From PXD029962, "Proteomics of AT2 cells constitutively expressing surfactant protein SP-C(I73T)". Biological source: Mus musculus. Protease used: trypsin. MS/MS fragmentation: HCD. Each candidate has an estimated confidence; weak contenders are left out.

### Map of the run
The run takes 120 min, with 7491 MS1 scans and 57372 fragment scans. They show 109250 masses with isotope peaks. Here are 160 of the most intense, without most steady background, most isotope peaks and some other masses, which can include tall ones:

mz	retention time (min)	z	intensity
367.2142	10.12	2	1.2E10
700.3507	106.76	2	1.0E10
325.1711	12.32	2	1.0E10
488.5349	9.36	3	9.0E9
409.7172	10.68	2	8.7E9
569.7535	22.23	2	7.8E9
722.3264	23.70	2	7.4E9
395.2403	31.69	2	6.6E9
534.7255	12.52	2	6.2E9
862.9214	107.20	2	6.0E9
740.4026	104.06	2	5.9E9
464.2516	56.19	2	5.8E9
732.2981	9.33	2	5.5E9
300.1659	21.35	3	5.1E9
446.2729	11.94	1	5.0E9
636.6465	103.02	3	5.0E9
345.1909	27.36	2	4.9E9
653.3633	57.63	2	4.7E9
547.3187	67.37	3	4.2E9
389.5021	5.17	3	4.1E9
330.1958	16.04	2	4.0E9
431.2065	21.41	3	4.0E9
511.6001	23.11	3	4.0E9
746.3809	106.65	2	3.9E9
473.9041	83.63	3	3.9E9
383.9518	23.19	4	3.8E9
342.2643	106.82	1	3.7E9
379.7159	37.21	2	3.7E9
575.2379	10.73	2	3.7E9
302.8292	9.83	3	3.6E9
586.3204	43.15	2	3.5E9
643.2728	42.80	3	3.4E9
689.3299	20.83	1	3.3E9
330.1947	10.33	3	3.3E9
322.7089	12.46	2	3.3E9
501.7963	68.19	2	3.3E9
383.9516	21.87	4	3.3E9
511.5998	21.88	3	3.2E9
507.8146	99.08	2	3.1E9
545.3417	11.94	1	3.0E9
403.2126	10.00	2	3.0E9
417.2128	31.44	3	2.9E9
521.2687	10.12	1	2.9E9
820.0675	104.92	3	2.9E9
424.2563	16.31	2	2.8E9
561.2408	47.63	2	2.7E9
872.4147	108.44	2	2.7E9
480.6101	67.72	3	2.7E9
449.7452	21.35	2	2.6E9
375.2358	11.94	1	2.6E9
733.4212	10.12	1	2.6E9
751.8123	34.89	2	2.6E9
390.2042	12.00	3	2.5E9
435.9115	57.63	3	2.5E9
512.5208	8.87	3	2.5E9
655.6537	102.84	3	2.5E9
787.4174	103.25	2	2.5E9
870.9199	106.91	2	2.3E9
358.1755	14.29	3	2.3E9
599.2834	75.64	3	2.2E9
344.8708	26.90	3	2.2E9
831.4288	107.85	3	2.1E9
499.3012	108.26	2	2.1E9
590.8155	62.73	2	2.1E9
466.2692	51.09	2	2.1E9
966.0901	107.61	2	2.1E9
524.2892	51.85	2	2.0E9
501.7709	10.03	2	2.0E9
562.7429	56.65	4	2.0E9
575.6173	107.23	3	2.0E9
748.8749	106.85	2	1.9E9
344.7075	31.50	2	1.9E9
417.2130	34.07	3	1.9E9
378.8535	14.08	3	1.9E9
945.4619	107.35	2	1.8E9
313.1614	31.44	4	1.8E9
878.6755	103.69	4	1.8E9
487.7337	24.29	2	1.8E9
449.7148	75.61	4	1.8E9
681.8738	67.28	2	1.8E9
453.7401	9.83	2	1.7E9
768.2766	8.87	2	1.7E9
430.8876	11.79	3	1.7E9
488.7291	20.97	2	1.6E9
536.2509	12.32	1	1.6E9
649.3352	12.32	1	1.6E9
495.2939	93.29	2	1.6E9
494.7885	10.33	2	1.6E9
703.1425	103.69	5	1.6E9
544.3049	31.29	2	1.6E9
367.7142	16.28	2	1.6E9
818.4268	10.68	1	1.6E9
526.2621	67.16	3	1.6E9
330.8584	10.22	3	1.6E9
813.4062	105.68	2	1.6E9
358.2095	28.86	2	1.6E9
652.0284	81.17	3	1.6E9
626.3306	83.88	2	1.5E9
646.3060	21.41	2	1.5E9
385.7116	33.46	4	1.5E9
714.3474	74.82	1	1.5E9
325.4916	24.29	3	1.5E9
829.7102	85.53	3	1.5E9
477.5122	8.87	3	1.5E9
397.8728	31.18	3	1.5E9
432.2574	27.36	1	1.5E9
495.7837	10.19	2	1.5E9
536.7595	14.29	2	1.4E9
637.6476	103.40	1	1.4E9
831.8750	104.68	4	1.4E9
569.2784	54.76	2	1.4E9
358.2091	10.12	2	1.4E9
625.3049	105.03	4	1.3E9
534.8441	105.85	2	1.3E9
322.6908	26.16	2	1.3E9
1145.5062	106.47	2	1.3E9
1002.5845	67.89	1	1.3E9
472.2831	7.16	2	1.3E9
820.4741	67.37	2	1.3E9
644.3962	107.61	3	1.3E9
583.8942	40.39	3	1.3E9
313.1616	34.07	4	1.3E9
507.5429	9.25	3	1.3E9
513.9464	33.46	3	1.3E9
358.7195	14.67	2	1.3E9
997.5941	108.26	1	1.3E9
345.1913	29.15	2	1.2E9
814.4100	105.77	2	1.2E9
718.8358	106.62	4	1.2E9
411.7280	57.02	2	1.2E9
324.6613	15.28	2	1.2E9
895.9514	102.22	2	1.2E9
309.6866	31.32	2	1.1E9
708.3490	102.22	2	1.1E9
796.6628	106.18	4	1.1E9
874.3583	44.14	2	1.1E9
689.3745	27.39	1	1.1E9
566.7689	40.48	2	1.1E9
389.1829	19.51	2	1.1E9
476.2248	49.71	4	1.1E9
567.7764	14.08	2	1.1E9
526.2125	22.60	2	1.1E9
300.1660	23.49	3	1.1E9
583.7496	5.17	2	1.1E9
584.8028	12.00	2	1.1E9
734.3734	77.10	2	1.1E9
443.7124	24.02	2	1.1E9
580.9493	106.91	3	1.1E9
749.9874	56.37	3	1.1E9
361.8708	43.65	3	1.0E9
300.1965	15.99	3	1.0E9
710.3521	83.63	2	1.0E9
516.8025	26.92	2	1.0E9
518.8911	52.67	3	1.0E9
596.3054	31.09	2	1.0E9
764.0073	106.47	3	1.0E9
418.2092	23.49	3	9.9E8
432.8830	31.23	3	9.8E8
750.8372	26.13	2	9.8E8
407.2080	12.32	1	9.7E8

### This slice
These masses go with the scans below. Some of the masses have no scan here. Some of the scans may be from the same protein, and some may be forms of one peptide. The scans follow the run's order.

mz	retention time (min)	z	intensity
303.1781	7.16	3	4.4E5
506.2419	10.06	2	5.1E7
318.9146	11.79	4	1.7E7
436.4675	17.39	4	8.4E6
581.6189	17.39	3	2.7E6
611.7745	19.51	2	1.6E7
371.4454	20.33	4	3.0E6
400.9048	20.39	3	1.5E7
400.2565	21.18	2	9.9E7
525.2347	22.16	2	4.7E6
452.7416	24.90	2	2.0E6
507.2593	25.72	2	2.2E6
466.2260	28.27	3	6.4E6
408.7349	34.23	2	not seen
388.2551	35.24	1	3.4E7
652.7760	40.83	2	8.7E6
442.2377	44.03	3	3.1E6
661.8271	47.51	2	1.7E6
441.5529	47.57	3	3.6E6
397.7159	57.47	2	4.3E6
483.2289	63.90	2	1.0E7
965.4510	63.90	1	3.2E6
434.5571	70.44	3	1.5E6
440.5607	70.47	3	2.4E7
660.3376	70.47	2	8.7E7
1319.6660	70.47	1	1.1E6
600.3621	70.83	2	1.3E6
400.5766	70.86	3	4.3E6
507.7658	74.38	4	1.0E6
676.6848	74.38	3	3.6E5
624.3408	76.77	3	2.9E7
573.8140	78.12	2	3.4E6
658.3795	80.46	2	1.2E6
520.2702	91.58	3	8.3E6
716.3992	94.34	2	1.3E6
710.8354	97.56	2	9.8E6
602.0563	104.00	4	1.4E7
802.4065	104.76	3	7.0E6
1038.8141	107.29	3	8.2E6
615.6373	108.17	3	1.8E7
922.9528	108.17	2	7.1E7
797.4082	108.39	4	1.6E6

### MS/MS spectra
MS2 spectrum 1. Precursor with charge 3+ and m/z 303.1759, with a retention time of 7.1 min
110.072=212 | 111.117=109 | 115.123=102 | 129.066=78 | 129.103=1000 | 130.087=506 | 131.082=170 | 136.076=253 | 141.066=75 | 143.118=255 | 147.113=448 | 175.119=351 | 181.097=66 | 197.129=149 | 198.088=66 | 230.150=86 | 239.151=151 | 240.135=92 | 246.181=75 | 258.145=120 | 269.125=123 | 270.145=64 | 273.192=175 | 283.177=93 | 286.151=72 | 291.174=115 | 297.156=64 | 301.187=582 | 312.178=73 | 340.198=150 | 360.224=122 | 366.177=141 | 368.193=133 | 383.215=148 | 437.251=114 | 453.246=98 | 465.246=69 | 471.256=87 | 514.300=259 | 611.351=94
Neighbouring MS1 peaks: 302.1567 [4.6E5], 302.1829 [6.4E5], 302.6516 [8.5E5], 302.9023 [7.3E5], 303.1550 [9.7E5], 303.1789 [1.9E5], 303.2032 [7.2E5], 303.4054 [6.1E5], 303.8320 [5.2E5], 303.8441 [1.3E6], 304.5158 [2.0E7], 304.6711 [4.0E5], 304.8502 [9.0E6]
Peptide: no peptide assigned

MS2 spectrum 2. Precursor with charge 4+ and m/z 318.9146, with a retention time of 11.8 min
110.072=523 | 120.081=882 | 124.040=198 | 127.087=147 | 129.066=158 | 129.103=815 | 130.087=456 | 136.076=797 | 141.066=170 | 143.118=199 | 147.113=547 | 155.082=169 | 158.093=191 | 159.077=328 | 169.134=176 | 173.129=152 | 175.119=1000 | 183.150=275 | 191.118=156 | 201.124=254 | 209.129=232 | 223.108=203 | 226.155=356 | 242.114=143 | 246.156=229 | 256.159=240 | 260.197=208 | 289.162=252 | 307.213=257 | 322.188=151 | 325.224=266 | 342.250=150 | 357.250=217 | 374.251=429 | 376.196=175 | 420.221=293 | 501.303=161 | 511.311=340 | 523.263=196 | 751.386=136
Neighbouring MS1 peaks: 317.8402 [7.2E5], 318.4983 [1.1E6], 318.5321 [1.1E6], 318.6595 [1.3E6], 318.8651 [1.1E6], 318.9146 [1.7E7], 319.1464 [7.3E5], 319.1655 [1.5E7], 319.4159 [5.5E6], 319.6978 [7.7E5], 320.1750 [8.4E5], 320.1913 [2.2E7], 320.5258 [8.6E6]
Peptide: DAVT[Dehydrated]YTEHAKR (outside chance) / DAVTYT[Dehydrated]EHAKR (outside chance) / D[Dehydrated]AVTYTEHAKR (outside chance) / DAVTYTE[Dehydrated]HAKR (outside chance)
Matched peaks (best match): y1+ 175.119, y3+ 374.251, y4+ 511.311, y4++ 256.159, y1-NH3+ 158.093, a2+ 159.077, imm(H) 110.072, imm(Y) 136.076

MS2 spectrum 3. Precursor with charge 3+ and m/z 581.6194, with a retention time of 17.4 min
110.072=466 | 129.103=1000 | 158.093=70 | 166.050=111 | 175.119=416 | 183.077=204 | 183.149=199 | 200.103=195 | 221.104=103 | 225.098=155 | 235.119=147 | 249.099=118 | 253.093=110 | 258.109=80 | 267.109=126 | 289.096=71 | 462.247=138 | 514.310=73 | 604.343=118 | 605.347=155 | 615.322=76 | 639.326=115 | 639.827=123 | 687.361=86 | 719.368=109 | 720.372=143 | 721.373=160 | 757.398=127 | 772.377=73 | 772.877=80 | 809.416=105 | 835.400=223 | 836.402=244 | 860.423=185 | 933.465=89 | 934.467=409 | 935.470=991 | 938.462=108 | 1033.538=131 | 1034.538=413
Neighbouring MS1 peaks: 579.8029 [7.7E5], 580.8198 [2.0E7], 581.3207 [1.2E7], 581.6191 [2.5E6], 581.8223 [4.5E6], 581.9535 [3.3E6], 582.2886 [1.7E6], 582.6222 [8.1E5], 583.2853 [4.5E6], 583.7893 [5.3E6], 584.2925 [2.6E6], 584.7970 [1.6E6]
Peptide: AQEHDSSTLNESIRR (probable)
Matched peaks: y1+ 175.119, y11++ 639.326, y13++ 772.377, y14++ 836.402, b2+ 200.103, y1-NH3+ 158.093, y4-NH3+ 514.310, y6-NH3+ 757.398, b2-NH3+ 183.077, imm(H) 110.072, y11++ isotope 639.827, y13++ isotope 772.877

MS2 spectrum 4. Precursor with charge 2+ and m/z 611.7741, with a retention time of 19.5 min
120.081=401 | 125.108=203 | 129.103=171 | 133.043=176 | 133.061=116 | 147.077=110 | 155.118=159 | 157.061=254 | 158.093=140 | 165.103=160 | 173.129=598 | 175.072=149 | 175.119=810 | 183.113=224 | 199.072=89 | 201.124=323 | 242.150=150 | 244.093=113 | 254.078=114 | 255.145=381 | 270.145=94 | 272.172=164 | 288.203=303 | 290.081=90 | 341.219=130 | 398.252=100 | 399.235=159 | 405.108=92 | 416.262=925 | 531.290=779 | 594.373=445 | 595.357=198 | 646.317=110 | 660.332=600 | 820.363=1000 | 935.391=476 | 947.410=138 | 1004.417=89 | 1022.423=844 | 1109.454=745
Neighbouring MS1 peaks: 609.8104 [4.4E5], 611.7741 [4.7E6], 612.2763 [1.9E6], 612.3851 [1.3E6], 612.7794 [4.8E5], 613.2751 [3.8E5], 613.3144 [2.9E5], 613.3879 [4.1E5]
Peptide: LSSDC[Carbamidomethyl]EDQIR (secure)
Matched peaks: y1+ 175.119, y2+ 288.203, y3+ 416.262, y4+ 531.290, y5+ 660.332, y6+ 820.363, y7+ 935.391, y8+ 1022.423, y9+ 1109.454, b2+ 201.124, y1-NH3+ 158.093, y3-H2O+ 398.252, y3-NH3+ 399.235, y8-H2O+ 1004.417, b2-H2O+ 183.113, b3-H2O+ 270.145, a2+ 173.129, internal-SS-CO 147.077, internal-SS-H2O 157.061, internal-SS 175.072, internal-QI 242.150, internal-DQ 244.093, internal-C[Carbamidomethyl]E 290.081, internal-DC[Carbamidomethyl]E 405.108, imm(C(cam)) 133.043

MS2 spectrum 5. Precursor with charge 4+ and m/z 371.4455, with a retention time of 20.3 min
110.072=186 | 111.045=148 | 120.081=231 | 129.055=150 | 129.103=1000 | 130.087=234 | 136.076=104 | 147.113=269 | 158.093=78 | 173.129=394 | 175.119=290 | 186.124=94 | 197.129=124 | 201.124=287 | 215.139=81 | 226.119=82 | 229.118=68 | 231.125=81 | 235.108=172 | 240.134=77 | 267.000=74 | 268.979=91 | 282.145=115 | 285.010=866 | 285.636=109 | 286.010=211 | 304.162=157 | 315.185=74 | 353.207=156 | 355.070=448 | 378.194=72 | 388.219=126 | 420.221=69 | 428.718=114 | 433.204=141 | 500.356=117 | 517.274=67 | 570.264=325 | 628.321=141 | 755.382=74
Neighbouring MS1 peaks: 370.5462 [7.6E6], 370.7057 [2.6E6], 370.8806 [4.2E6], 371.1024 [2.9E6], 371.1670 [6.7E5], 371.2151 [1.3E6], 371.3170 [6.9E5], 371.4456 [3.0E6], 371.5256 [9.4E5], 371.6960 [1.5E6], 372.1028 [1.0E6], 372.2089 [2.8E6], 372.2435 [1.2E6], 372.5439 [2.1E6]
Peptide: EGVVEITGKHEER (secure)
Matched peaks: y1+ 175.119, y2+ 304.162, y3+ 433.204, y4+ 570.264, y4++ 285.636, y6+ 755.382, y6++ 378.194, y7++ 428.718, y1-NH3+ 158.093, b10-NH3++ 517.274, imm(H) 110.072

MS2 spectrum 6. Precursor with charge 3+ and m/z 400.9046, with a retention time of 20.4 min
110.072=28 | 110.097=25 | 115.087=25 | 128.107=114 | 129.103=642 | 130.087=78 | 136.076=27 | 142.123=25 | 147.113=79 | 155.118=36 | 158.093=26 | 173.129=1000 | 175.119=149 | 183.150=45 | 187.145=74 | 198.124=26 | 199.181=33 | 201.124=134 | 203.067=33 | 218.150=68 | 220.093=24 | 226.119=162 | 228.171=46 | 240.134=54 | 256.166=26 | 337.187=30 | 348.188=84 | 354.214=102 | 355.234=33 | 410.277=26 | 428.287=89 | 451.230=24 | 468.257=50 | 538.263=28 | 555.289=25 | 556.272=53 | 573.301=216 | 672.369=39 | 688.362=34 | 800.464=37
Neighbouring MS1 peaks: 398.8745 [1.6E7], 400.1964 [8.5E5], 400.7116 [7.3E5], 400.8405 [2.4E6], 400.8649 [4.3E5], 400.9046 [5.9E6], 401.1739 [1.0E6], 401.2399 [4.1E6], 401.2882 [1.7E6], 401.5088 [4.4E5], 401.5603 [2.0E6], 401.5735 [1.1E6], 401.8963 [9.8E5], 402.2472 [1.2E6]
Peptide: TVTVKVPQKNS (secure)
Matched peaks: y2+ 220.093, y3+ 348.188, y5+ 573.301, y6+ 672.369, y7+ 800.464, b2+ 201.124, y2-NH3+ 203.067, y5-H2O+ 555.289, y5-NH3+ 556.272, b5-H2O++ 256.166, a2+ 173.129, internal-PQ-CO 198.124, internal-PQ 226.119, internal-VK 228.171, internal-PQK 354.214, internal-VTVK 428.287, internal-PQKN 468.257

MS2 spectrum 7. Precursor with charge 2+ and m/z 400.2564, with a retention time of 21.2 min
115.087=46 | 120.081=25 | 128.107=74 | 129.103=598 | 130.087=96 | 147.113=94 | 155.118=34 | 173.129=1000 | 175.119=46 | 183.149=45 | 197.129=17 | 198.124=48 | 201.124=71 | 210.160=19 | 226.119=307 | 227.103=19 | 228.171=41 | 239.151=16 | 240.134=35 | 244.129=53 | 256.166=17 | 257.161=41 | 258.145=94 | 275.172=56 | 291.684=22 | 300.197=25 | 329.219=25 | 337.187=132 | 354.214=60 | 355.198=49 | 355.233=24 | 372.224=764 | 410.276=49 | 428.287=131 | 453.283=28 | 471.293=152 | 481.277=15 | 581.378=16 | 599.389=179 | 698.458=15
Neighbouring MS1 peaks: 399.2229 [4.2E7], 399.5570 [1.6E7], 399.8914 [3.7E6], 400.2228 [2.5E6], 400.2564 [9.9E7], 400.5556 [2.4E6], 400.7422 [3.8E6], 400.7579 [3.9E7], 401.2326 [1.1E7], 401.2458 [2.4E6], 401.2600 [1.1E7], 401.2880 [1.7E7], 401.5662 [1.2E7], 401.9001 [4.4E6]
Peptide: TVKVPQK (secure)
Matched peaks: y1+ 147.113, y2+ 275.172, y3+ 372.224, y4+ 471.293, y5+ 599.389, y5++ 300.197, y6+ 698.458, b2+ 201.124, b3+ 329.219, b4+ 428.287, y1-H2O+ 129.103, y1-NH3+ 130.087, y2-H2O+ 257.161, y2-NH3+ 258.145, y3-H2O+ 354.214, y3-NH3+ 355.198, y4-H2O+ 453.283, y5-NH3++ 291.684, b4-H2O+ 410.276, a2+ 173.129, internal-VP 197.129, internal-PQ-CO 198.124, internal-PQ 226.119, internal-VK 228.171

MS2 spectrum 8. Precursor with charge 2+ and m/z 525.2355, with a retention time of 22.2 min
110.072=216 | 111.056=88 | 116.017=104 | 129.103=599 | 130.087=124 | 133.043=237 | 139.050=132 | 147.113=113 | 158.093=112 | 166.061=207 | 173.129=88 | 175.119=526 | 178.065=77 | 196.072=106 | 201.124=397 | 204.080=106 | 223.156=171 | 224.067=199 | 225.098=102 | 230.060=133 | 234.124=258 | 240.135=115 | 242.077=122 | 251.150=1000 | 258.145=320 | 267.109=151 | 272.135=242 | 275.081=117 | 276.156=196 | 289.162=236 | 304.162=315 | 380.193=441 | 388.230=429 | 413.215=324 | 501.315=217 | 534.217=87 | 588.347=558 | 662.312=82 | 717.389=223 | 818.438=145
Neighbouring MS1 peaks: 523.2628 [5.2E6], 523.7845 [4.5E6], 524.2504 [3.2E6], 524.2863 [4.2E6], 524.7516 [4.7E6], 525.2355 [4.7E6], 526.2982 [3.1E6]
Peptide: C[Carbamidomethyl]NLKDDER (probable)
Matched peaks: y1+ 175.119, y2+ 304.162, y4+ 534.217, y5+ 662.312, b2+ 275.081, y1-NH3+ 158.093, a1+ 133.043

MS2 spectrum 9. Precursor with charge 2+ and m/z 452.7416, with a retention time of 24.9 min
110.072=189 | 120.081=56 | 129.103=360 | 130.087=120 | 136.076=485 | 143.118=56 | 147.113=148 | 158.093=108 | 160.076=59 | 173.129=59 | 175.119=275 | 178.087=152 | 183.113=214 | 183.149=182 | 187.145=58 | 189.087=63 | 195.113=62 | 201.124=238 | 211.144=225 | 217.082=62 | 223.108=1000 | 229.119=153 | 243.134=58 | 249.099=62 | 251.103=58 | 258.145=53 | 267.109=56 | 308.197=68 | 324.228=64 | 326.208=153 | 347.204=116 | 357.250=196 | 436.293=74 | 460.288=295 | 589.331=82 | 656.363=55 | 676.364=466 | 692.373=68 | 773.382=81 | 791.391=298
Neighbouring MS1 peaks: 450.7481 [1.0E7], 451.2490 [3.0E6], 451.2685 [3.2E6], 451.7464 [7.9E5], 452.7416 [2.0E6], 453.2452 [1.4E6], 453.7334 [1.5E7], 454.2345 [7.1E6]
Peptide: LDSELTAR (secure)
Matched peaks: y1+ 175.119, y3+ 347.204, y4+ 460.288, y5+ 589.331, y6+ 676.364, y7+ 791.391, b2+ 229.119, y1-NH3+ 158.093, y7-H2O+ 773.382, a2+ 201.124

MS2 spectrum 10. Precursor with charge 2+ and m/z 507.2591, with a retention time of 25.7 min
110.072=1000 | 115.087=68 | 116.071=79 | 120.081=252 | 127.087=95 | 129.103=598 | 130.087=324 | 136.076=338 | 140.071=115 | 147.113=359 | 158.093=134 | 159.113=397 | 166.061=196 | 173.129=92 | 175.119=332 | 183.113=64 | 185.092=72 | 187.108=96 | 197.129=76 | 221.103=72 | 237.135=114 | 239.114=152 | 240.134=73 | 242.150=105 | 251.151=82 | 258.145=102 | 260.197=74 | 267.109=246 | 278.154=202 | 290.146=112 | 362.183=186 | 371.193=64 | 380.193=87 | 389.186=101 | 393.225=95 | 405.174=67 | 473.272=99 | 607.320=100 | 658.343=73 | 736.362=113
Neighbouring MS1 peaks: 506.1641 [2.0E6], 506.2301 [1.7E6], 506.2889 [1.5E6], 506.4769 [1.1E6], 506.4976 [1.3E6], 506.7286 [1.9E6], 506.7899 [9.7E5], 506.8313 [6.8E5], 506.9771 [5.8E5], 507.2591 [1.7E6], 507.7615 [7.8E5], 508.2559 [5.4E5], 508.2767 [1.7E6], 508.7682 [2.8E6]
Peptide: HELQVEMK (secure)
Matched peaks: y1+ 147.113, y2+ 278.154, b2+ 267.109, b3+ 380.193, b5+ 607.320, b6+ 736.362, y1-H2O+ 129.103, y1-NH3+ 130.087, y3-H2O+ 389.186, b3-H2O+ 362.183, a2+ 239.114, internal-LQ 242.150, internal-ELQ 371.193, imm(H) 110.072

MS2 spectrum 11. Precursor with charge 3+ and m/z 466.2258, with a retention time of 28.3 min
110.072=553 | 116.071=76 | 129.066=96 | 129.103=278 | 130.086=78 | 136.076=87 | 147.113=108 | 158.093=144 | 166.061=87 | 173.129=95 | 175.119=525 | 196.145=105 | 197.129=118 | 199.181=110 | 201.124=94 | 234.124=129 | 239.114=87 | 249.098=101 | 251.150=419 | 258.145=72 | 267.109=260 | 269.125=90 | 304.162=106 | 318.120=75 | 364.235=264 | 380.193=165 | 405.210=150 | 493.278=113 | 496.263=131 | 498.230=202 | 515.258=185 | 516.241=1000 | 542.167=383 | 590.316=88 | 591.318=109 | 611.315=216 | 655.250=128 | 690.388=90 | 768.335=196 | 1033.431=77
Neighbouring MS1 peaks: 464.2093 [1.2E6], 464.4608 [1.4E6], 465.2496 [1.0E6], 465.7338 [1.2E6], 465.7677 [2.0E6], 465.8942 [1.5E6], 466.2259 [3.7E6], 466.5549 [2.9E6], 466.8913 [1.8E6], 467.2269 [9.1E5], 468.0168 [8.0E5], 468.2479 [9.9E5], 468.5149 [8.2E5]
Peptide: ILHEC[Carbamidomethyl]DLQ[Ammonia-loss]TER (uncertain) / IHLEC[Carbamidomethyl]DLQ[Ammonia-loss]TER (outside chance)
Matched peaks (best match): y1+ 175.119, y2+ 304.162, y3+ 405.210, y4+ 516.241, y8+ 1033.431, b3+ 364.235, b4+ 493.278, b6+ 768.335, y1-NH3+ 158.093, y4-H2O+ 498.230, y5-H2O+ 611.315, a2+ 199.181, internal-HE-CO 239.114, internal-HE-H2O 249.098, internal-LH 251.150, internal-HE 267.109, internal-LHE 380.193, internal-HEC[Carbamidomethyl]D 542.167, imm(H) 110.072

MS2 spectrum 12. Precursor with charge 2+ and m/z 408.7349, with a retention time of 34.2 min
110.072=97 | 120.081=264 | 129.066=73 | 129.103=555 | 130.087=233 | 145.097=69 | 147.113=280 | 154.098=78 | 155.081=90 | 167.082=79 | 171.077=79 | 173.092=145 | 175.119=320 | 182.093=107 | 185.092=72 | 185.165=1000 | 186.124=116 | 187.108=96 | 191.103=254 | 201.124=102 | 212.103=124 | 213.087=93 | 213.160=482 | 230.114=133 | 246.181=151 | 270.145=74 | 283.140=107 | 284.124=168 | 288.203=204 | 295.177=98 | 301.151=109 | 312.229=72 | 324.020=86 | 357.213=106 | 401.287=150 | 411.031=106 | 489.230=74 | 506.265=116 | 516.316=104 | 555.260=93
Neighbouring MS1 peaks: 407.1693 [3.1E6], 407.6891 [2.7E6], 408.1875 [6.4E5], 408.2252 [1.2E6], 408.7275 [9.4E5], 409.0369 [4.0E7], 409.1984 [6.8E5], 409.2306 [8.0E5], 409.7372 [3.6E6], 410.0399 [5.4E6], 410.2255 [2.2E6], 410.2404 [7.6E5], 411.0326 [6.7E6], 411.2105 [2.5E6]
Peptide: DKGEVIR (uncertain)
Matched peaks: y1+ 175.119, y2+ 288.203, y4+ 516.316, b3+ 301.151, b3-H2O+ 283.140, b3-NH3+ 284.124

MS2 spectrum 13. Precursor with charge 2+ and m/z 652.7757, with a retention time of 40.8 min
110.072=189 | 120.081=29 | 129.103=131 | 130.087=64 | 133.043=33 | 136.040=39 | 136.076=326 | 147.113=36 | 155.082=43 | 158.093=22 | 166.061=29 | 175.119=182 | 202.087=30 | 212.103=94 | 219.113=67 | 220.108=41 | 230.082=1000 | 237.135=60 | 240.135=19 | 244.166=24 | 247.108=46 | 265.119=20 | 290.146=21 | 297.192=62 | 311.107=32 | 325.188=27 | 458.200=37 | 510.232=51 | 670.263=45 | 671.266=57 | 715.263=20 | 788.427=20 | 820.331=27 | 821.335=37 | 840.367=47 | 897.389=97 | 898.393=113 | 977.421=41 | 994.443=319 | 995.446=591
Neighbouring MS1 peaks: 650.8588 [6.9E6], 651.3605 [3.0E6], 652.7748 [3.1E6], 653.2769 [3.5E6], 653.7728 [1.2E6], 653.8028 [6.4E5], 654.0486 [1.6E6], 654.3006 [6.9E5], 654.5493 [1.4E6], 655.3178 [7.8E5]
Peptide: YM[Oxidation]PGGLC[Carbamidomethyl]GYDR (secure)
Matched peaks: y1+ 175.119, y2+ 290.146, y4+ 510.232, y5+ 670.263, y7+ 840.367, y8+ 897.389, y9+ 994.443, b2+ 311.107, y1-NH3+ 158.093, y9-NH3+ 977.421, b2-CH4SO+ 247.108, internal-PGG 212.103, internal-PGGL 325.188, imm(C(cam)) 133.043, imm(Y) 136.076

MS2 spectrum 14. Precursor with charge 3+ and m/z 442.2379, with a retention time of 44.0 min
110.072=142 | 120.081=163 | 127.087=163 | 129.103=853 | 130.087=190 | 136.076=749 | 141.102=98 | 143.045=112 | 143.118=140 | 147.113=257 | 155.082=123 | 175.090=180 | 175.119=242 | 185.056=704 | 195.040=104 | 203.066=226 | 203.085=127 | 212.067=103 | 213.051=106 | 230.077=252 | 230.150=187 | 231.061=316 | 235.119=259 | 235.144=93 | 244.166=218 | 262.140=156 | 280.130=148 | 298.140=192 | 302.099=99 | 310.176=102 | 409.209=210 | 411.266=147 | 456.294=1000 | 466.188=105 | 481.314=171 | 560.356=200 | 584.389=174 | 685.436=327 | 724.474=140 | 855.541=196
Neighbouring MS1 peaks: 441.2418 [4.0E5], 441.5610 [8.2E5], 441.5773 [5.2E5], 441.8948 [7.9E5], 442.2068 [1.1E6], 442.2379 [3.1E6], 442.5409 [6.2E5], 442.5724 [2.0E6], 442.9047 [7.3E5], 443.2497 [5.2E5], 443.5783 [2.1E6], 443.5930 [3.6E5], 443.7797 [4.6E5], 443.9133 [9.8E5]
Peptide: DDAMAPGPVKVPK (secure)
Matched peaks: y1+ 147.113, y2+ 244.166, y7+ 724.474, y8++ 411.266, b2+ 231.061, b3+ 302.099, y1-H2O+ 129.103, y1-NH3+ 130.087, b2-H2O+ 213.051, a2+ 203.066

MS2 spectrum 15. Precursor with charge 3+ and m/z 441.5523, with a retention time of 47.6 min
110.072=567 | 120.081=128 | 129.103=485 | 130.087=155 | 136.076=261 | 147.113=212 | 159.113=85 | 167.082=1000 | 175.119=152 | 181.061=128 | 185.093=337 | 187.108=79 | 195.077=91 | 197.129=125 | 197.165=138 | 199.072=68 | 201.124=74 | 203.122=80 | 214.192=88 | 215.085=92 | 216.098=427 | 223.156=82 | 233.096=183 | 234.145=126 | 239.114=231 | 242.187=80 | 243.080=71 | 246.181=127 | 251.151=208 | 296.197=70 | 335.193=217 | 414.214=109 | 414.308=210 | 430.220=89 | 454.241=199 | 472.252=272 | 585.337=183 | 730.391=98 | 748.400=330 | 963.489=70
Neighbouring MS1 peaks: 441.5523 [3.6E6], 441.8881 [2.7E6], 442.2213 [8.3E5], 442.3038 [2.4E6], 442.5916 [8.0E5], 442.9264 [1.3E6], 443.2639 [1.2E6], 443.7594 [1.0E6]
Peptide: EMVSQYLHTSK (secure)
Matched peaks: y1+ 147.113, y2+ 234.145, y3+ 335.193, y4+ 472.252, y5+ 585.337, y6+ 748.400, y8+ 963.489, y1-H2O+ 129.103, y1-NH3+ 130.087, y4-H2O+ 454.241, y6-H2O+ 730.391, y7-NH3++ 430.220, b2-H2O+ 243.080, a2+ 233.096, internal-YLH 414.214, imm(H) 110.072, imm(Y) 136.076

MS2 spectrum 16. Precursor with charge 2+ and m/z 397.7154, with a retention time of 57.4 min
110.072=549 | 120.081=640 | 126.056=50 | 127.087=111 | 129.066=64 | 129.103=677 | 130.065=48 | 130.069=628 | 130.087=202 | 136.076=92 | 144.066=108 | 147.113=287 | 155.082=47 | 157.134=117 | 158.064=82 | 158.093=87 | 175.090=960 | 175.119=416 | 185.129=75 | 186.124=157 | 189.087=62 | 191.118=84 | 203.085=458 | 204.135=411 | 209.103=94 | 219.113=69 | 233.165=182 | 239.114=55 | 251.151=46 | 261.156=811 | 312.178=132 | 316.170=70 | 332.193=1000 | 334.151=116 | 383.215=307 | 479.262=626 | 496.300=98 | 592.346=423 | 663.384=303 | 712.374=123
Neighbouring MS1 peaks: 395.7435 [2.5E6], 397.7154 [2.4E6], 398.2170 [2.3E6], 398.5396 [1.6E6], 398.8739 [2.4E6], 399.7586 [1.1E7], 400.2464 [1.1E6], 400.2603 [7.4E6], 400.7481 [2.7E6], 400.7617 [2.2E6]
Peptide: MALFAGGK (secure)
Matched peaks: y1+ 147.113, y2+ 204.135, y3+ 261.156, y4+ 332.193, y5+ 479.262, y6+ 592.346, y7+ 663.384, b2+ 203.085, b3+ 316.170, y1-H2O+ 129.103, y1-NH3+ 130.087, y2-H2O+ 186.124, a2+ 175.090, internal-AG 129.066, internal-AL-CO 157.134, internal-AL 185.129, internal-FA-CO 191.118, internal-FA 219.113, imm(F) 120.081

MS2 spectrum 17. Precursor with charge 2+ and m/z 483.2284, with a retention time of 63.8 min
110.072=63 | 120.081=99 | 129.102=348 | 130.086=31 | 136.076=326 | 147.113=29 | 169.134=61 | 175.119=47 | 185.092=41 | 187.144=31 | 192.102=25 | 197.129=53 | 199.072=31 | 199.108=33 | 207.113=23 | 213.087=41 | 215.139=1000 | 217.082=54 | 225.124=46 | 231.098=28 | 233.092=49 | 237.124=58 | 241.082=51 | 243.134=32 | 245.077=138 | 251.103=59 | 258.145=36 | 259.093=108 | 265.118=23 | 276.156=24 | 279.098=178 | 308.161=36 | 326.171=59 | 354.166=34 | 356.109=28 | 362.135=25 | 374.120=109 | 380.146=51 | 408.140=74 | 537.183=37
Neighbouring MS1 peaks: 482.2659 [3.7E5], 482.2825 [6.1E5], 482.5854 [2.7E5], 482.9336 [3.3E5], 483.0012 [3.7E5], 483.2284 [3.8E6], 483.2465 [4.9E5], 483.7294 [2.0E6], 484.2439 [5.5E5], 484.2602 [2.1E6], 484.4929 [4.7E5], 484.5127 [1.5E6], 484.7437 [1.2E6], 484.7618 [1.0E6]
Peptide: YDEELTPV (probable)
Matched peaks: y2+ 215.139, b2+ 279.098, b3+ 408.140, b4+ 537.183, y2-H2O+ 197.129, a2+ 251.103, a3+ 380.146, internal-TP 199.108, internal-DE-CO 217.082, internal-EL-H2O 225.124, internal-EE-CO 231.098, internal-EE-H2O 241.082, internal-EL 243.134, internal-DE 245.077, internal-EE 259.093, internal-DEE-H2O 356.109, internal-DEE 374.120, imm(Y) 136.076

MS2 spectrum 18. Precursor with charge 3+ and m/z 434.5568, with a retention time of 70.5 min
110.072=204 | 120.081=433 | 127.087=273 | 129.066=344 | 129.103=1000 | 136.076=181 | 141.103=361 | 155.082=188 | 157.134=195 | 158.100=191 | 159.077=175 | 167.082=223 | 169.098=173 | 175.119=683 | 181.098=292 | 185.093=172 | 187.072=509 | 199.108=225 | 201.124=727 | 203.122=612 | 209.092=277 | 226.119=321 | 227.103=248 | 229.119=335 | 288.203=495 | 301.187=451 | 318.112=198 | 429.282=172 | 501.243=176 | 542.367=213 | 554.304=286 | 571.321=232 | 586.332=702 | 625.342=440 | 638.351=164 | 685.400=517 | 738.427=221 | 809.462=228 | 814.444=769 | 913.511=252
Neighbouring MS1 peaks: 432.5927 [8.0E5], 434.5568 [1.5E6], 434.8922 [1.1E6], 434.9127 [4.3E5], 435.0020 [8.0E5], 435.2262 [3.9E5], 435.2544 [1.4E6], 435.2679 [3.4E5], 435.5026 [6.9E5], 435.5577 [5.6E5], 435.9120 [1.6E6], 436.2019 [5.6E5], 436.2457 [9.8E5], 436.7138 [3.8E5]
Peptide: AGEMVEVLT[Dehydrated]SQR (uncertain) / AGEMVEVLTS[Dehydrated]QR (outside chance)
Matched peaks (best match): y1+ 175.119, y5+ 586.332, y6+ 685.400, y7+ 814.444, y8+ 913.511, b2+ 129.066, internal-GEM 318.112

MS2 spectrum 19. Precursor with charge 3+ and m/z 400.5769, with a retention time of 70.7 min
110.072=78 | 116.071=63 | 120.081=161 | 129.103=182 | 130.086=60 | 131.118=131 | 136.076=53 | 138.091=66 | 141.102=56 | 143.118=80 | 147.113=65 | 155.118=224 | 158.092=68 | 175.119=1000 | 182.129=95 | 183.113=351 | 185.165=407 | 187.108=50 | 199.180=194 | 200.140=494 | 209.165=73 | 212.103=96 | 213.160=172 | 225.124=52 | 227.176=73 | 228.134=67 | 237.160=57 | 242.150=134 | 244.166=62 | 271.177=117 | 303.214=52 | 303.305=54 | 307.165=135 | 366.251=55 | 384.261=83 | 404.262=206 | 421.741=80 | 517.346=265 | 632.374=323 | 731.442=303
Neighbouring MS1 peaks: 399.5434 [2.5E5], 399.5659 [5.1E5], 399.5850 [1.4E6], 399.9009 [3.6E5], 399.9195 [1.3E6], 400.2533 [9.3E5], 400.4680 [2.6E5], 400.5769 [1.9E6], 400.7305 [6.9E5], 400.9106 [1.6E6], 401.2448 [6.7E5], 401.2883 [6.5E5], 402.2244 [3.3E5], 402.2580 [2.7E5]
Peptide: NLLQVDLTKR (secure)
Matched peaks: y1+ 175.119, y2+ 303.214, y3+ 404.262, y4+ 517.346, y5+ 632.374, y6+ 731.442, b2+ 228.134, y1-NH3+ 158.092, y7-NH3++ 421.741, a2+ 200.140, internal-LL-CO 199.180, internal-LL 227.176, internal-LQ 242.150

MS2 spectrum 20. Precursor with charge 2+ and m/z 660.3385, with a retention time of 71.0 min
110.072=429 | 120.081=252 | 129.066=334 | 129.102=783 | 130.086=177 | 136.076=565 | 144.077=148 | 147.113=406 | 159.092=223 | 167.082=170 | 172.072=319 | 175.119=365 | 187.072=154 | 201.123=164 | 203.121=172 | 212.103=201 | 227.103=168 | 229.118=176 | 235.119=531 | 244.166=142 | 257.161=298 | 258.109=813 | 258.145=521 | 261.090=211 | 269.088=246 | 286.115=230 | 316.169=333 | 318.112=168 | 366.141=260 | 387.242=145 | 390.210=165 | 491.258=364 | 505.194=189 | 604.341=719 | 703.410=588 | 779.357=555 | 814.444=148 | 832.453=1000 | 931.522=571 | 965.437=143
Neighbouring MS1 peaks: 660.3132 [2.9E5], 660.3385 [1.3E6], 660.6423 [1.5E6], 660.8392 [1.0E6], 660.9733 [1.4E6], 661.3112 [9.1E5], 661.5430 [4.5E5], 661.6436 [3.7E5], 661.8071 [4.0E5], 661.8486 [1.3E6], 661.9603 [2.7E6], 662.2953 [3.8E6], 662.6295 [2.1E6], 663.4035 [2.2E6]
Peptide: AGEMVEVLTSQR (secure)
Matched peaks: y1+ 175.119, y3+ 390.210, y4+ 491.258, y5+ 604.341, y6+ 703.410, y7+ 832.453, y8+ 931.522, b2+ 129.066, b3+ 258.109, y7-H2O+ 814.444, internal-GEM 318.112

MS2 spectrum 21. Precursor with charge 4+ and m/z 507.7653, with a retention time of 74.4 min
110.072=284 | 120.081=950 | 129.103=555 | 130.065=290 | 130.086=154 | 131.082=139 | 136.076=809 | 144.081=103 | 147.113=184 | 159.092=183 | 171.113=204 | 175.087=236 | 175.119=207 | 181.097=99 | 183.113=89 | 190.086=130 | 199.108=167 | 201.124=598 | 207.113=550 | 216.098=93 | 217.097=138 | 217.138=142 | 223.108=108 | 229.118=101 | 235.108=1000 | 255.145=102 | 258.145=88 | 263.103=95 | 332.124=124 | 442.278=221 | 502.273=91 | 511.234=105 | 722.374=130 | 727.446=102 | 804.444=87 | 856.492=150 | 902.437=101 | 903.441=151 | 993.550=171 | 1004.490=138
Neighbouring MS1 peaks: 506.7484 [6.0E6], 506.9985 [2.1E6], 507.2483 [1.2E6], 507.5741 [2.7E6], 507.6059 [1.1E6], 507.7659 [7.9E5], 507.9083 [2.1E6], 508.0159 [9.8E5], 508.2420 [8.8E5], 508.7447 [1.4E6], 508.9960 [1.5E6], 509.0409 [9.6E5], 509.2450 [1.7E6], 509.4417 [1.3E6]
Peptide: SFYSGAVVSHHETALGLPR (probable)
Matched peaks: y1+ 175.119, y4+ 442.278, y7+ 727.446, y8+ 856.492, y9+ 993.550, b2+ 235.108, y2-NH3+ 255.145, b2-H2O+ 217.097, a2+ 207.113, internal-AV 171.113, internal-SGA 216.098, imm(H) 110.072, imm(F) 120.081, imm(Y) 136.076

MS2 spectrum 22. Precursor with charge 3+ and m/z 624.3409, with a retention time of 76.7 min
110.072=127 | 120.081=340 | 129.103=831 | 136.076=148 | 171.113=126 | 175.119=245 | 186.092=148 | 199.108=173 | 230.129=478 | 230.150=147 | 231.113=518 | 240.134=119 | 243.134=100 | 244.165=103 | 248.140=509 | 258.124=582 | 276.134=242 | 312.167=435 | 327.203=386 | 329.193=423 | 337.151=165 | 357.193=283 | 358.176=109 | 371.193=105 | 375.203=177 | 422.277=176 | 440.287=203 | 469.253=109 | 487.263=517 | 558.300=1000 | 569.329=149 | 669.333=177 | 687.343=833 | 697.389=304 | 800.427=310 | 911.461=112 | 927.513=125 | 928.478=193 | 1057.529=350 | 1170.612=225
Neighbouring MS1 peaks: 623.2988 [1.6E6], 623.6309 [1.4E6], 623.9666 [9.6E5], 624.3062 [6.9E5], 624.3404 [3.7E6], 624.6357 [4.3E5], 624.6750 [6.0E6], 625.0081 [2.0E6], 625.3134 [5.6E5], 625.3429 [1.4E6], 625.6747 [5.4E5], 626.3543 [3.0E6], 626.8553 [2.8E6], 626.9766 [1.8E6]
Peptide: QFVPTKIEQIEAGTPGR (secure)
Matched peaks: y1+ 175.119, y3+ 329.193, y5+ 487.263, y6+ 558.300, y7+ 687.343, y8+ 800.427, y9+ 928.478, y10+ 1057.529, y11+ 1170.612, b2+ 276.134, b3+ 375.203, y3-NH3+ 312.167, y5-H2O+ 469.253, y7-H2O+ 669.333, y9-NH3+ 911.461, b2-H2O+ 258.124, b3-H2O+ 357.193, b3-NH3+ 358.176, a2+ 248.140, internal-PT-CO 171.113, internal-PT 199.108, internal-TK 230.150, internal-IE 243.134, internal-PTK 327.203, internal-IEQ 371.193, internal-PTKI 440.287, internal-PTKIE 569.329, internal-PTKIEQ 697.389, imm(F) 120.081

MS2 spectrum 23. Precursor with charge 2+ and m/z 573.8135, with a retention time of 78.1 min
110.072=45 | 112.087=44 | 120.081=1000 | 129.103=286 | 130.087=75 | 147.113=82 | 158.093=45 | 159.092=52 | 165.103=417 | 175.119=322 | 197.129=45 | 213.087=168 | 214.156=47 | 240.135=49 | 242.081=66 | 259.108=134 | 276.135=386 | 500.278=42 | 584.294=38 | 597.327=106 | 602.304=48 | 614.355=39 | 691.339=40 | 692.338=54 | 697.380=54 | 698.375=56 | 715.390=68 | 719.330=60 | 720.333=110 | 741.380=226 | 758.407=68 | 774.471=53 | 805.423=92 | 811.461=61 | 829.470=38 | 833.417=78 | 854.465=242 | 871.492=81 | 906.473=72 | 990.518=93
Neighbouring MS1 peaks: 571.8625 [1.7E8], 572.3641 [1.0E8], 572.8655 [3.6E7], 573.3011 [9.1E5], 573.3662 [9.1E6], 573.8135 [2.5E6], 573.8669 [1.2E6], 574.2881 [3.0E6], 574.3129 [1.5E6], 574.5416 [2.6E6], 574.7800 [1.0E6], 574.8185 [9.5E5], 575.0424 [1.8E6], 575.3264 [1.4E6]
Peptide: FQLGSPWRR (secure)
Matched peaks: y1+ 175.119, y4+ 614.355, y6+ 758.407, y7+ 871.492, y8++ 500.278, b2+ 276.135, y1-NH3+ 158.093, y4-NH3+ 597.327, y6-NH3+ 741.380, y7-NH3+ 854.465, b2-NH3+ 259.108, imm(R-NH3) 112.087, imm(F) 120.081, imm(W) 159.092

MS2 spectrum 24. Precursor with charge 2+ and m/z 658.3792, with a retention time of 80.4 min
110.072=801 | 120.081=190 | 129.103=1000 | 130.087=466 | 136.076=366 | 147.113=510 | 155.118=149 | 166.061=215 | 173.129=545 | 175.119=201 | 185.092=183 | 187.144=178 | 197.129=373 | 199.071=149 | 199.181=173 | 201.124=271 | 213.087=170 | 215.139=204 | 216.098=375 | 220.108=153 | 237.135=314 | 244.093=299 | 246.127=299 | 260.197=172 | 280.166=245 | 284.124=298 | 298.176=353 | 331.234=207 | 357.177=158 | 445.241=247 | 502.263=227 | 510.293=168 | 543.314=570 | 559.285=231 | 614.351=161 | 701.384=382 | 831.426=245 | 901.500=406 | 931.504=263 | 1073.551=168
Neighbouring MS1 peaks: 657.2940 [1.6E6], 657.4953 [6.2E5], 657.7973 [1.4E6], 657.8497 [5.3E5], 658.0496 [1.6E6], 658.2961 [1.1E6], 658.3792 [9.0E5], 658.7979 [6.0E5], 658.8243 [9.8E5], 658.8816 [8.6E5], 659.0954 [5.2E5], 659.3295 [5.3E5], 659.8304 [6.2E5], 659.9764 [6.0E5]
Peptide: ITTVSLSAPDALK (secure)
Matched peaks: y1+ 147.113, y2+ 260.197, y3+ 331.234, y5+ 543.314, y6+ 614.351, y7+ 701.384, y9+ 901.500, b2+ 215.139, y1-H2O+ 129.103, y1-NH3+ 130.087, b2-H2O+ 197.129, b3-H2O+ 298.176, a2+ 187.144, internal-APD 284.124

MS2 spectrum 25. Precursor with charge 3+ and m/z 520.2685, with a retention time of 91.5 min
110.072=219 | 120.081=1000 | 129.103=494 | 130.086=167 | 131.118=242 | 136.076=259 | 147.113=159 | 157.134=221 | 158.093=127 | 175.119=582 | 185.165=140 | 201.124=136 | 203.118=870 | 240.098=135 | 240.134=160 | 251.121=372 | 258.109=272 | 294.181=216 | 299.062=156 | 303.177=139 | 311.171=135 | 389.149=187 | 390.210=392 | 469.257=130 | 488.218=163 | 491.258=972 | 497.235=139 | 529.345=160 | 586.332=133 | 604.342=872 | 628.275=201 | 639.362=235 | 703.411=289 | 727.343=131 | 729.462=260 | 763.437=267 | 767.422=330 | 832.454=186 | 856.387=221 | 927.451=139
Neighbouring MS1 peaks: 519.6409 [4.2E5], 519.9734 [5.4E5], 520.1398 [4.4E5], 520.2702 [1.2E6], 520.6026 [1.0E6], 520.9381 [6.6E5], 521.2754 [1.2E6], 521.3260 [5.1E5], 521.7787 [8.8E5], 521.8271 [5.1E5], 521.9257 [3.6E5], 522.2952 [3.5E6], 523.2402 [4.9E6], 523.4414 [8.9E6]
Relative to scan 20, the neutral mass is about 239.12 Da heavier. The peaks in common include that scan's y1+, y3+, y4+, y5+, y6+ and y7+. Shifted by that mass: that scan's b3+ to 497.235 (b5+ here).
Peptide: [Gln->pyro-Glu]-QKAGEMVEVLTSQR (secure)
Matched peaks: y1+ 175.119, y2+ 303.177, y3+ 390.210, y4+ 491.258, y5+ 604.342, y6+ 703.411, y7+ 832.454, b2+ 240.134, b3+ 311.171, b5+ 497.235, b6+ 628.275, b7+ 727.343, b8+ 856.387, y1-NH3+ 158.093, y5-H2O+ 586.332, internal-AGE-H2O 240.098, internal-AGE 258.109, internal-AGEM 389.149

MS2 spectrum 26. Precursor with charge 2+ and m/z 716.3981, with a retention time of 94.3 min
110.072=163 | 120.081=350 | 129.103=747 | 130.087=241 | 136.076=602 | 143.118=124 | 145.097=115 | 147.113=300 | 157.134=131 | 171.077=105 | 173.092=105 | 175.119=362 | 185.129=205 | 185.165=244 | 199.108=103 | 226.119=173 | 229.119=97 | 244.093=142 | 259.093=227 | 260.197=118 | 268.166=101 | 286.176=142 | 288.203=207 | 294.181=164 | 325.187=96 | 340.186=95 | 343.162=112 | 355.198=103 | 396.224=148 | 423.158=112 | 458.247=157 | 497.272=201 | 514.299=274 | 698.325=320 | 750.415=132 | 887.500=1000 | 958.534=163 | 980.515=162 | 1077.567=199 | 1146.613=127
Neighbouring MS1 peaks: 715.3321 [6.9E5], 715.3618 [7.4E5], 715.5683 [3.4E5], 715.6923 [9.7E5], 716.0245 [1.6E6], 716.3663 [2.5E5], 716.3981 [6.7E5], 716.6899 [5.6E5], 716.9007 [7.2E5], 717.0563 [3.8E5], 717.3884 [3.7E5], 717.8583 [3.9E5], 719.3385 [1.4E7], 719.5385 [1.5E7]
Peptide: LATSTAPYIPELR (secure)
Matched peaks: y1+ 175.119, y2+ 288.203, y4+ 514.299, y7+ 887.500, y8+ 958.534, y10+ 1146.613, b2+ 185.129, b3+ 286.176, y4-NH3+ 497.272, b3-H2O+ 268.166, b4-H2O+ 355.198, a2+ 157.134, internal-AT-CO 145.097, internal-AT 173.092, internal-IPE 340.186, imm(Y) 136.076

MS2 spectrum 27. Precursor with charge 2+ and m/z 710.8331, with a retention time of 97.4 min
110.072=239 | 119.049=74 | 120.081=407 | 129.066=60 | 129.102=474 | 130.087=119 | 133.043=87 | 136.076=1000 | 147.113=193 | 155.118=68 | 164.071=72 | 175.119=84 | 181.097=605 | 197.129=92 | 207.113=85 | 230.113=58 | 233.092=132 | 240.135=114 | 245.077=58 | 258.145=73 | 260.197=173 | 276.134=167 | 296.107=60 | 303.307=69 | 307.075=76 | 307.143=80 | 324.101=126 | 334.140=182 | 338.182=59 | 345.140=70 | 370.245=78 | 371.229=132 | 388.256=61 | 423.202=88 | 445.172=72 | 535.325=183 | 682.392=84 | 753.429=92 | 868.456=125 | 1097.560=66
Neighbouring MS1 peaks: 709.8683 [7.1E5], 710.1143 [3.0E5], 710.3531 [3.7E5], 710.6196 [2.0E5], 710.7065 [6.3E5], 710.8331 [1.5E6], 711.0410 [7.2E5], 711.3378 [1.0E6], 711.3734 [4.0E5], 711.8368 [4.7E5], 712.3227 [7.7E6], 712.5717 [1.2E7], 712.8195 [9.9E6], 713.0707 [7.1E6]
Peptide: YC[Carbamidomethyl]TQDAFFQIK (secure)
Matched peaks: y1+ 147.113, y2+ 260.197, y3+ 388.256, y4+ 535.325, y5+ 682.392, y6+ 753.429, y7+ 868.456, y9+ 1097.560, b2+ 324.101, y1-H2O+ 129.102, y1-NH3+ 130.087, y3-H2O+ 370.245, y3-NH3+ 371.229, a2+ 296.107, internal-TQ 230.113, internal-FQ 276.134, internal-DAF 334.140, internal-TQD 345.140, internal-FFQ 423.202, imm(F) 120.081, imm(C(cam)) 133.043, imm(Y) 136.076

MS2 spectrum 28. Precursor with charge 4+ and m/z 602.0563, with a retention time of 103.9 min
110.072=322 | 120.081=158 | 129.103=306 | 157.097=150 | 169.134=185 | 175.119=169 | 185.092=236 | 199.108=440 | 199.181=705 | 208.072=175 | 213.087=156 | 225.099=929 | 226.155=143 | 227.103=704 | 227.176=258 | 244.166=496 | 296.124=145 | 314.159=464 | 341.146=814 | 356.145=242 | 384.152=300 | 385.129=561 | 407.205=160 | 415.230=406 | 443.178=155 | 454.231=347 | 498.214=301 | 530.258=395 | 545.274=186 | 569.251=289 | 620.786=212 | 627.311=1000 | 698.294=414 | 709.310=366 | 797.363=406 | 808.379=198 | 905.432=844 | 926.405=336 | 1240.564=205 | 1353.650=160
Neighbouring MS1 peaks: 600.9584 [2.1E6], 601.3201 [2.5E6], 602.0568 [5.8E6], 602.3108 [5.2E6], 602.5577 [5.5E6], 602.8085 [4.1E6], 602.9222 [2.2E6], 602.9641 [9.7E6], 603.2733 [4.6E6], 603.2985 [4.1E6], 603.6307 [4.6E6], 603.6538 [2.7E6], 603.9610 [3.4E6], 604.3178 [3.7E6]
Peptide: LISPEELPAHFGGTLTDPDGNPK (uncertain)
Matched peaks: y2+ 244.166, y4+ 415.230, y5+ 530.258, y6+ 627.311, y6++ 314.159, b2+ 227.176, y1-H2O+ 129.103, y2-H2O+ 226.155, a2+ 199.181, internal-PEE 356.145, internal-PDGN 384.152, internal-SPEE 443.178, imm(H) 110.072, imm(F) 120.081
Probable co-eluting peptide: LGPNYLQIPVNC[Carbamidomethyl]PYR, 3+, precursor 601.98. Ions: y1+ 175.119, b5+ 545.274, y5+ 709.310, y6+ 808.379, y7+ 905.432

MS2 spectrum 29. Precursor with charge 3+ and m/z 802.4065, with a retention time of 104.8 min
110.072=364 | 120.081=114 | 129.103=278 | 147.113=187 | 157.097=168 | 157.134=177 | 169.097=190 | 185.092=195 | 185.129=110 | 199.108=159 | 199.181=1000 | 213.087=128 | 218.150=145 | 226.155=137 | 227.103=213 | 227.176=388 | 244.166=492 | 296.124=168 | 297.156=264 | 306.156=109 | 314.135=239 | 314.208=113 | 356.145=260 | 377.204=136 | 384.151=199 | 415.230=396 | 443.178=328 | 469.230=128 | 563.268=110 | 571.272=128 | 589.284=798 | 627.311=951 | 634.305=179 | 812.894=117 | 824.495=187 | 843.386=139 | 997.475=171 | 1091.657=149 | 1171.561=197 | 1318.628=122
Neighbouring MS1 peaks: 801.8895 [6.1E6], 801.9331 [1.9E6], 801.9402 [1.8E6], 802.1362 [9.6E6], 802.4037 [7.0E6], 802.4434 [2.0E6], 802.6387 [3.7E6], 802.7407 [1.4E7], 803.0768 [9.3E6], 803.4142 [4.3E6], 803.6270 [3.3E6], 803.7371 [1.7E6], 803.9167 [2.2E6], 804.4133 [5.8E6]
Peptide: LISPEELPAHFGGTLTDPDGNPK (probable)
Matched peaks: y1+ 147.113, y2+ 244.166, y4+ 415.230, y6+ 627.311, y8+ 843.386, y12+ 1171.561, y13+ 1318.628, b2+ 227.176, b3+ 314.208, y1-H2O+ 129.103, y2-H2O+ 226.155, a2+ 199.181, internal-SP-CO 157.097, internal-PA 169.097, internal-SP 185.092, internal-PE-CO 199.108, internal-DP 213.087, internal-PE 227.103, internal-SPE-H2O 296.124, internal-PAH 306.156, internal-SPE 314.135, internal-PEE 356.145, internal-PDGN 384.151, internal-SPEE 443.178, internal-PEEL 469.230, imm(H) 110.072, imm(F) 120.081

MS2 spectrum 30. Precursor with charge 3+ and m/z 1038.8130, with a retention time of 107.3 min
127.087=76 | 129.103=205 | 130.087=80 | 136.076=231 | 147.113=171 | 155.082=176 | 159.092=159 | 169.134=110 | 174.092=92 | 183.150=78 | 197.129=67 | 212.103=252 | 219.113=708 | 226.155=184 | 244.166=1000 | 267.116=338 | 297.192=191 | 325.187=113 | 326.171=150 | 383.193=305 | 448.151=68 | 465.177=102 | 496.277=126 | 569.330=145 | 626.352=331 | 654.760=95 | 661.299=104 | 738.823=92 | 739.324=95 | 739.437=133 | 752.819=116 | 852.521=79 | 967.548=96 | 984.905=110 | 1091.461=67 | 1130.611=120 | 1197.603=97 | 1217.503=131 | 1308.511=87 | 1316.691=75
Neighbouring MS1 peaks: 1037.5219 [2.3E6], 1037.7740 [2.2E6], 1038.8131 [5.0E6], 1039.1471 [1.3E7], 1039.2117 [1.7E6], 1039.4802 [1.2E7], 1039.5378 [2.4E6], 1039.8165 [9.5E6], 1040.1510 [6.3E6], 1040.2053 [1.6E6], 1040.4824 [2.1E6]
Peptide: YMPGGLC[Carbamidomethyl]GYDRDGC[Carbamidomethyl]PVWYDIIGPLDPK (probable)
Matched peaks: y1+ 147.113, y2+ 244.166, y5+ 569.330, y6+ 626.352, y7+ 739.437, y8+ 852.521, y9+ 967.548, y10+ 1130.611, y11+ 1316.691, y1-H2O+ 129.103, y1-NH3+ 130.087, y2-H2O+ 226.155, a2+ 267.116, internal-PG-CO 127.087, internal-PG 155.082, internal-PV-CO 169.134, internal-PV 197.129, internal-PGG 212.103, internal-PGGL 325.187, internal-PLD 326.171, internal-GPLD 383.193, internal-WYD 465.177, internal-PVWYD 661.299, imm(Y) 136.076, imm(W) 159.092

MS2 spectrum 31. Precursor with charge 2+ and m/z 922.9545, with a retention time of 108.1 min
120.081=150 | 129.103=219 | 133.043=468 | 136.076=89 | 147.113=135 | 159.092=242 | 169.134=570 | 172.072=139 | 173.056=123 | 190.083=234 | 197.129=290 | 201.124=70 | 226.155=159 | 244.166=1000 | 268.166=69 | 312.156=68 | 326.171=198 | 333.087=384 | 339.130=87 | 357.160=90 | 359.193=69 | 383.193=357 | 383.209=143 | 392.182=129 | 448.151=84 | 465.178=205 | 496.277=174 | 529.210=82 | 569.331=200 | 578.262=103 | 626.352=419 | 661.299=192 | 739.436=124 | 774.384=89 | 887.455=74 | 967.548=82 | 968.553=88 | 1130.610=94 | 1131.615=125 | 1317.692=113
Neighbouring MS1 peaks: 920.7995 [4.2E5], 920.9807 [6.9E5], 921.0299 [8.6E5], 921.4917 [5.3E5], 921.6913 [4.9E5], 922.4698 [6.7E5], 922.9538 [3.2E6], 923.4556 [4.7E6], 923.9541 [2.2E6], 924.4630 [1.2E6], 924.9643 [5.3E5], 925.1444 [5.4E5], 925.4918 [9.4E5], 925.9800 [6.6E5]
Against scan 30, this peptide measures about 1269.52 Da lighter. The peaks in common include that scan's y1+, y2+, y5+, y6+, y7+, y9+ and y10+.
Peptide: DGC[Carbamidomethyl]PVWYDIIGPLDPK (secure)
Matched peaks: y1+ 147.113, y2+ 244.166, y3+ 359.193, y5+ 569.331, y6+ 626.352, y7+ 739.436, y9+ 967.548, y10+ 1130.610, b2+ 173.056, b3+ 333.087, b5+ 529.210, y1-H2O+ 129.103, y2-H2O+ 226.155, internal-IGP 268.166, internal-PLD 326.171, internal-C[Carbamidomethyl]PV 357.160, internal-GPLD 383.193, internal-PVW 383.209, internal-YDI 392.182, internal-WYD 465.178, internal-WYDI 578.262, internal-PVWYD 661.299, internal-PVWYDI 774.384, imm(C(cam)) 133.043, imm(Y) 136.076, imm(W) 159.092, y9+ isotope 968.553, y10+ isotope 1131.615

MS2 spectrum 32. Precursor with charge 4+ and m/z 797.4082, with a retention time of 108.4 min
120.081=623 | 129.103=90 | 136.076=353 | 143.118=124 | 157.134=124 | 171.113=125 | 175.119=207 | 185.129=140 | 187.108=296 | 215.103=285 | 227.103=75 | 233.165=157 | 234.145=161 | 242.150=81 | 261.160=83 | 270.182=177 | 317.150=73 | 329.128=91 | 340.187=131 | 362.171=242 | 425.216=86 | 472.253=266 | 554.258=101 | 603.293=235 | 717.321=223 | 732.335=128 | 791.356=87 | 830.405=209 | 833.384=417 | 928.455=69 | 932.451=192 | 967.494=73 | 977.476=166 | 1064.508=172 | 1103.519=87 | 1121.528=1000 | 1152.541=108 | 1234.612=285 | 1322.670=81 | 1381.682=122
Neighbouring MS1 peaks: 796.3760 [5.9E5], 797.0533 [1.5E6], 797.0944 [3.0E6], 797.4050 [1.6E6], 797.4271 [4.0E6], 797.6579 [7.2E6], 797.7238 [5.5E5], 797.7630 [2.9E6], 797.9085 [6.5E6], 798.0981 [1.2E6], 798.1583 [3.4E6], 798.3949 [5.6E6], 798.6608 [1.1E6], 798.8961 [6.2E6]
Peptide: LAASEAATAISHQAIQILGGMGYVTEMPAER (probable)
Matched peaks: y1+ 175.119, y4+ 472.253, y5+ 603.293, y6+ 732.335, y7+ 833.384, y8+ 932.451, y10+ 1152.541, b2+ 185.129, b14+ 1322.670, b13-NH3+ 1234.612, a2+ 157.134, imm(Y) 136.076

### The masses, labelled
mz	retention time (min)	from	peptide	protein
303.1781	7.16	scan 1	unknown	-
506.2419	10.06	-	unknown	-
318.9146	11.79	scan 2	DAVT[Dehydrated]YTEHAKR (only a guess)	H4c1, if the peptide is right
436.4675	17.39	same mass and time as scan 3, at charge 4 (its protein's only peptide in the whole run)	AQEHDSSTLNESIRR	Yipf6 (rests on one peptide)
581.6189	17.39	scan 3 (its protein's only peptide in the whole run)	AQEHDSSTLNESIRR	Yipf6 (rests on one peptide)
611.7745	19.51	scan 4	LSSDC[Carbamidomethyl]EDQIR	Glg1
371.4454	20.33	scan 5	EGVVEITGKHEER	Hspb1
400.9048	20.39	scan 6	TVTVKVPQKNS	Aldh2
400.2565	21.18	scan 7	TVKVPQK	Aldh2
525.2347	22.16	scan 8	C[Carbamidomethyl]NLKDDER	Txnrd1
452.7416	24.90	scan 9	LDSELTAR	Diaph1
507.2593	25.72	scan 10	HELQVEMK	Diaph1
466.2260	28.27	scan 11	ILHEC[Carbamidomethyl]DLQ[Ammonia-loss]TER (uncertain)	Sec14l3, if the peptide is right
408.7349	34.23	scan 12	DKGEVIR (uncertain)	-
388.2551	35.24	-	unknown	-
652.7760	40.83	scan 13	YM[Oxidation]PGGLC[Carbamidomethyl]GYDR	Sec14l3
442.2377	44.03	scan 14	DDAMAPGPVKVPK	Diaph1
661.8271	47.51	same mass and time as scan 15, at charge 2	EMVSQYLHTSK	Diaph1
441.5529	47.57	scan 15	EMVSQYLHTSK	Diaph1
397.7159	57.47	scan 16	MALFAGGK	Tmed4
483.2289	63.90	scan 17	YDEELTPV	Sec14l3
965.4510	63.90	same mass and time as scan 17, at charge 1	YDEELTPV	Sec14l3
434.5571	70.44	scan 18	AGEMVEVLT[Dehydrated]SQR (site uncertain)	Sec14l3
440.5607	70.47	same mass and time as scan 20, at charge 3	AGEMVEVLTSQR	Sec14l3
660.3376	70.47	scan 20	AGEMVEVLTSQR	Sec14l3
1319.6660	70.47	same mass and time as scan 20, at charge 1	AGEMVEVLTSQR	Sec14l3
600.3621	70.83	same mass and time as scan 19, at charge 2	NLLQVDLTKR	Prkaca (or a close relative)
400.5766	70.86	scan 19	NLLQVDLTKR	Prkaca (or a close relative)
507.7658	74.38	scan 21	SFYSGAVVSHHETALGLPR	Zbtb20
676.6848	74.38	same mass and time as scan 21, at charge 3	SFYSGAVVSHHETALGLPR	Zbtb20
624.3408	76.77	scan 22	QFVPTKIEQIEAGTPGR	Txnrd1
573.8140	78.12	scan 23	FQLGSPWRR	Aldh2
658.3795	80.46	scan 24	ITTVSLSAPDALK	Sorl1
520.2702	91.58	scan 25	[Gln->pyro-Glu]-QKAGEMVEVLTSQR	Sec14l3
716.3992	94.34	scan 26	LATSTAPYIPELR	Cdc42bpg
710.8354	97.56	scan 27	YC[Carbamidomethyl]TQDAFFQIK	Ech1
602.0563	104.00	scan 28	LISPEELPAHFGGTLTDPDGNPK (uncertain)	Sec14l3, if the peptide is right
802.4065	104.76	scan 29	LISPEELPAHFGGTLTDPDGNPK	Sec14l3
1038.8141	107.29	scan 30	YMPGGLC[Carbamidomethyl]GYDRDGC[Carbamidomethyl]PVWYDIIGPLDPK	Sec14l3
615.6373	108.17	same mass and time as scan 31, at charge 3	DGC[Carbamidomethyl]PVWYDIIGPLDPK	Sec14l3
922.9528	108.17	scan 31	DGC[Carbamidomethyl]PVWYDIIGPLDPK	Sec14l3
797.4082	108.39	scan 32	LAASEAATAISHQAIQILGGMGYVTEMPAER	Acads

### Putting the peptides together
- Scans 6, 7 and 23: 3 peptides of Aldehyde dehydrogenase, mitochondrial (Aldh2, P47738). These scans cover residues 89-97 and 509-519 of its 519 residues.
- Scans 8 and 22: 2 peptides of Thioredoxin reductase 1, cytoplasmic (Txnrd1, Q9JMH6). These scans cover residues 364-380 and 541-548 of its 613 residues.
- Scans 9, 10, 14 and 15: 4 peptides of Protein diaphanous homolog 1 (Diaph1, O08808). These scans cover residues 114-124, 479-494 and 1223-1235 of its 1255 residues.
- Scans 13, 17, 18, 20, 25, 29, 30 and 31: 7 peptides of SEC14-like 3 (S. cerevisiae) (Sec14l3, Q5SQ27). These scans cover residues 83-109, 232-254, 329-342 and 394-401 of its 401 residues. Scans 11 and 28 may belong here too.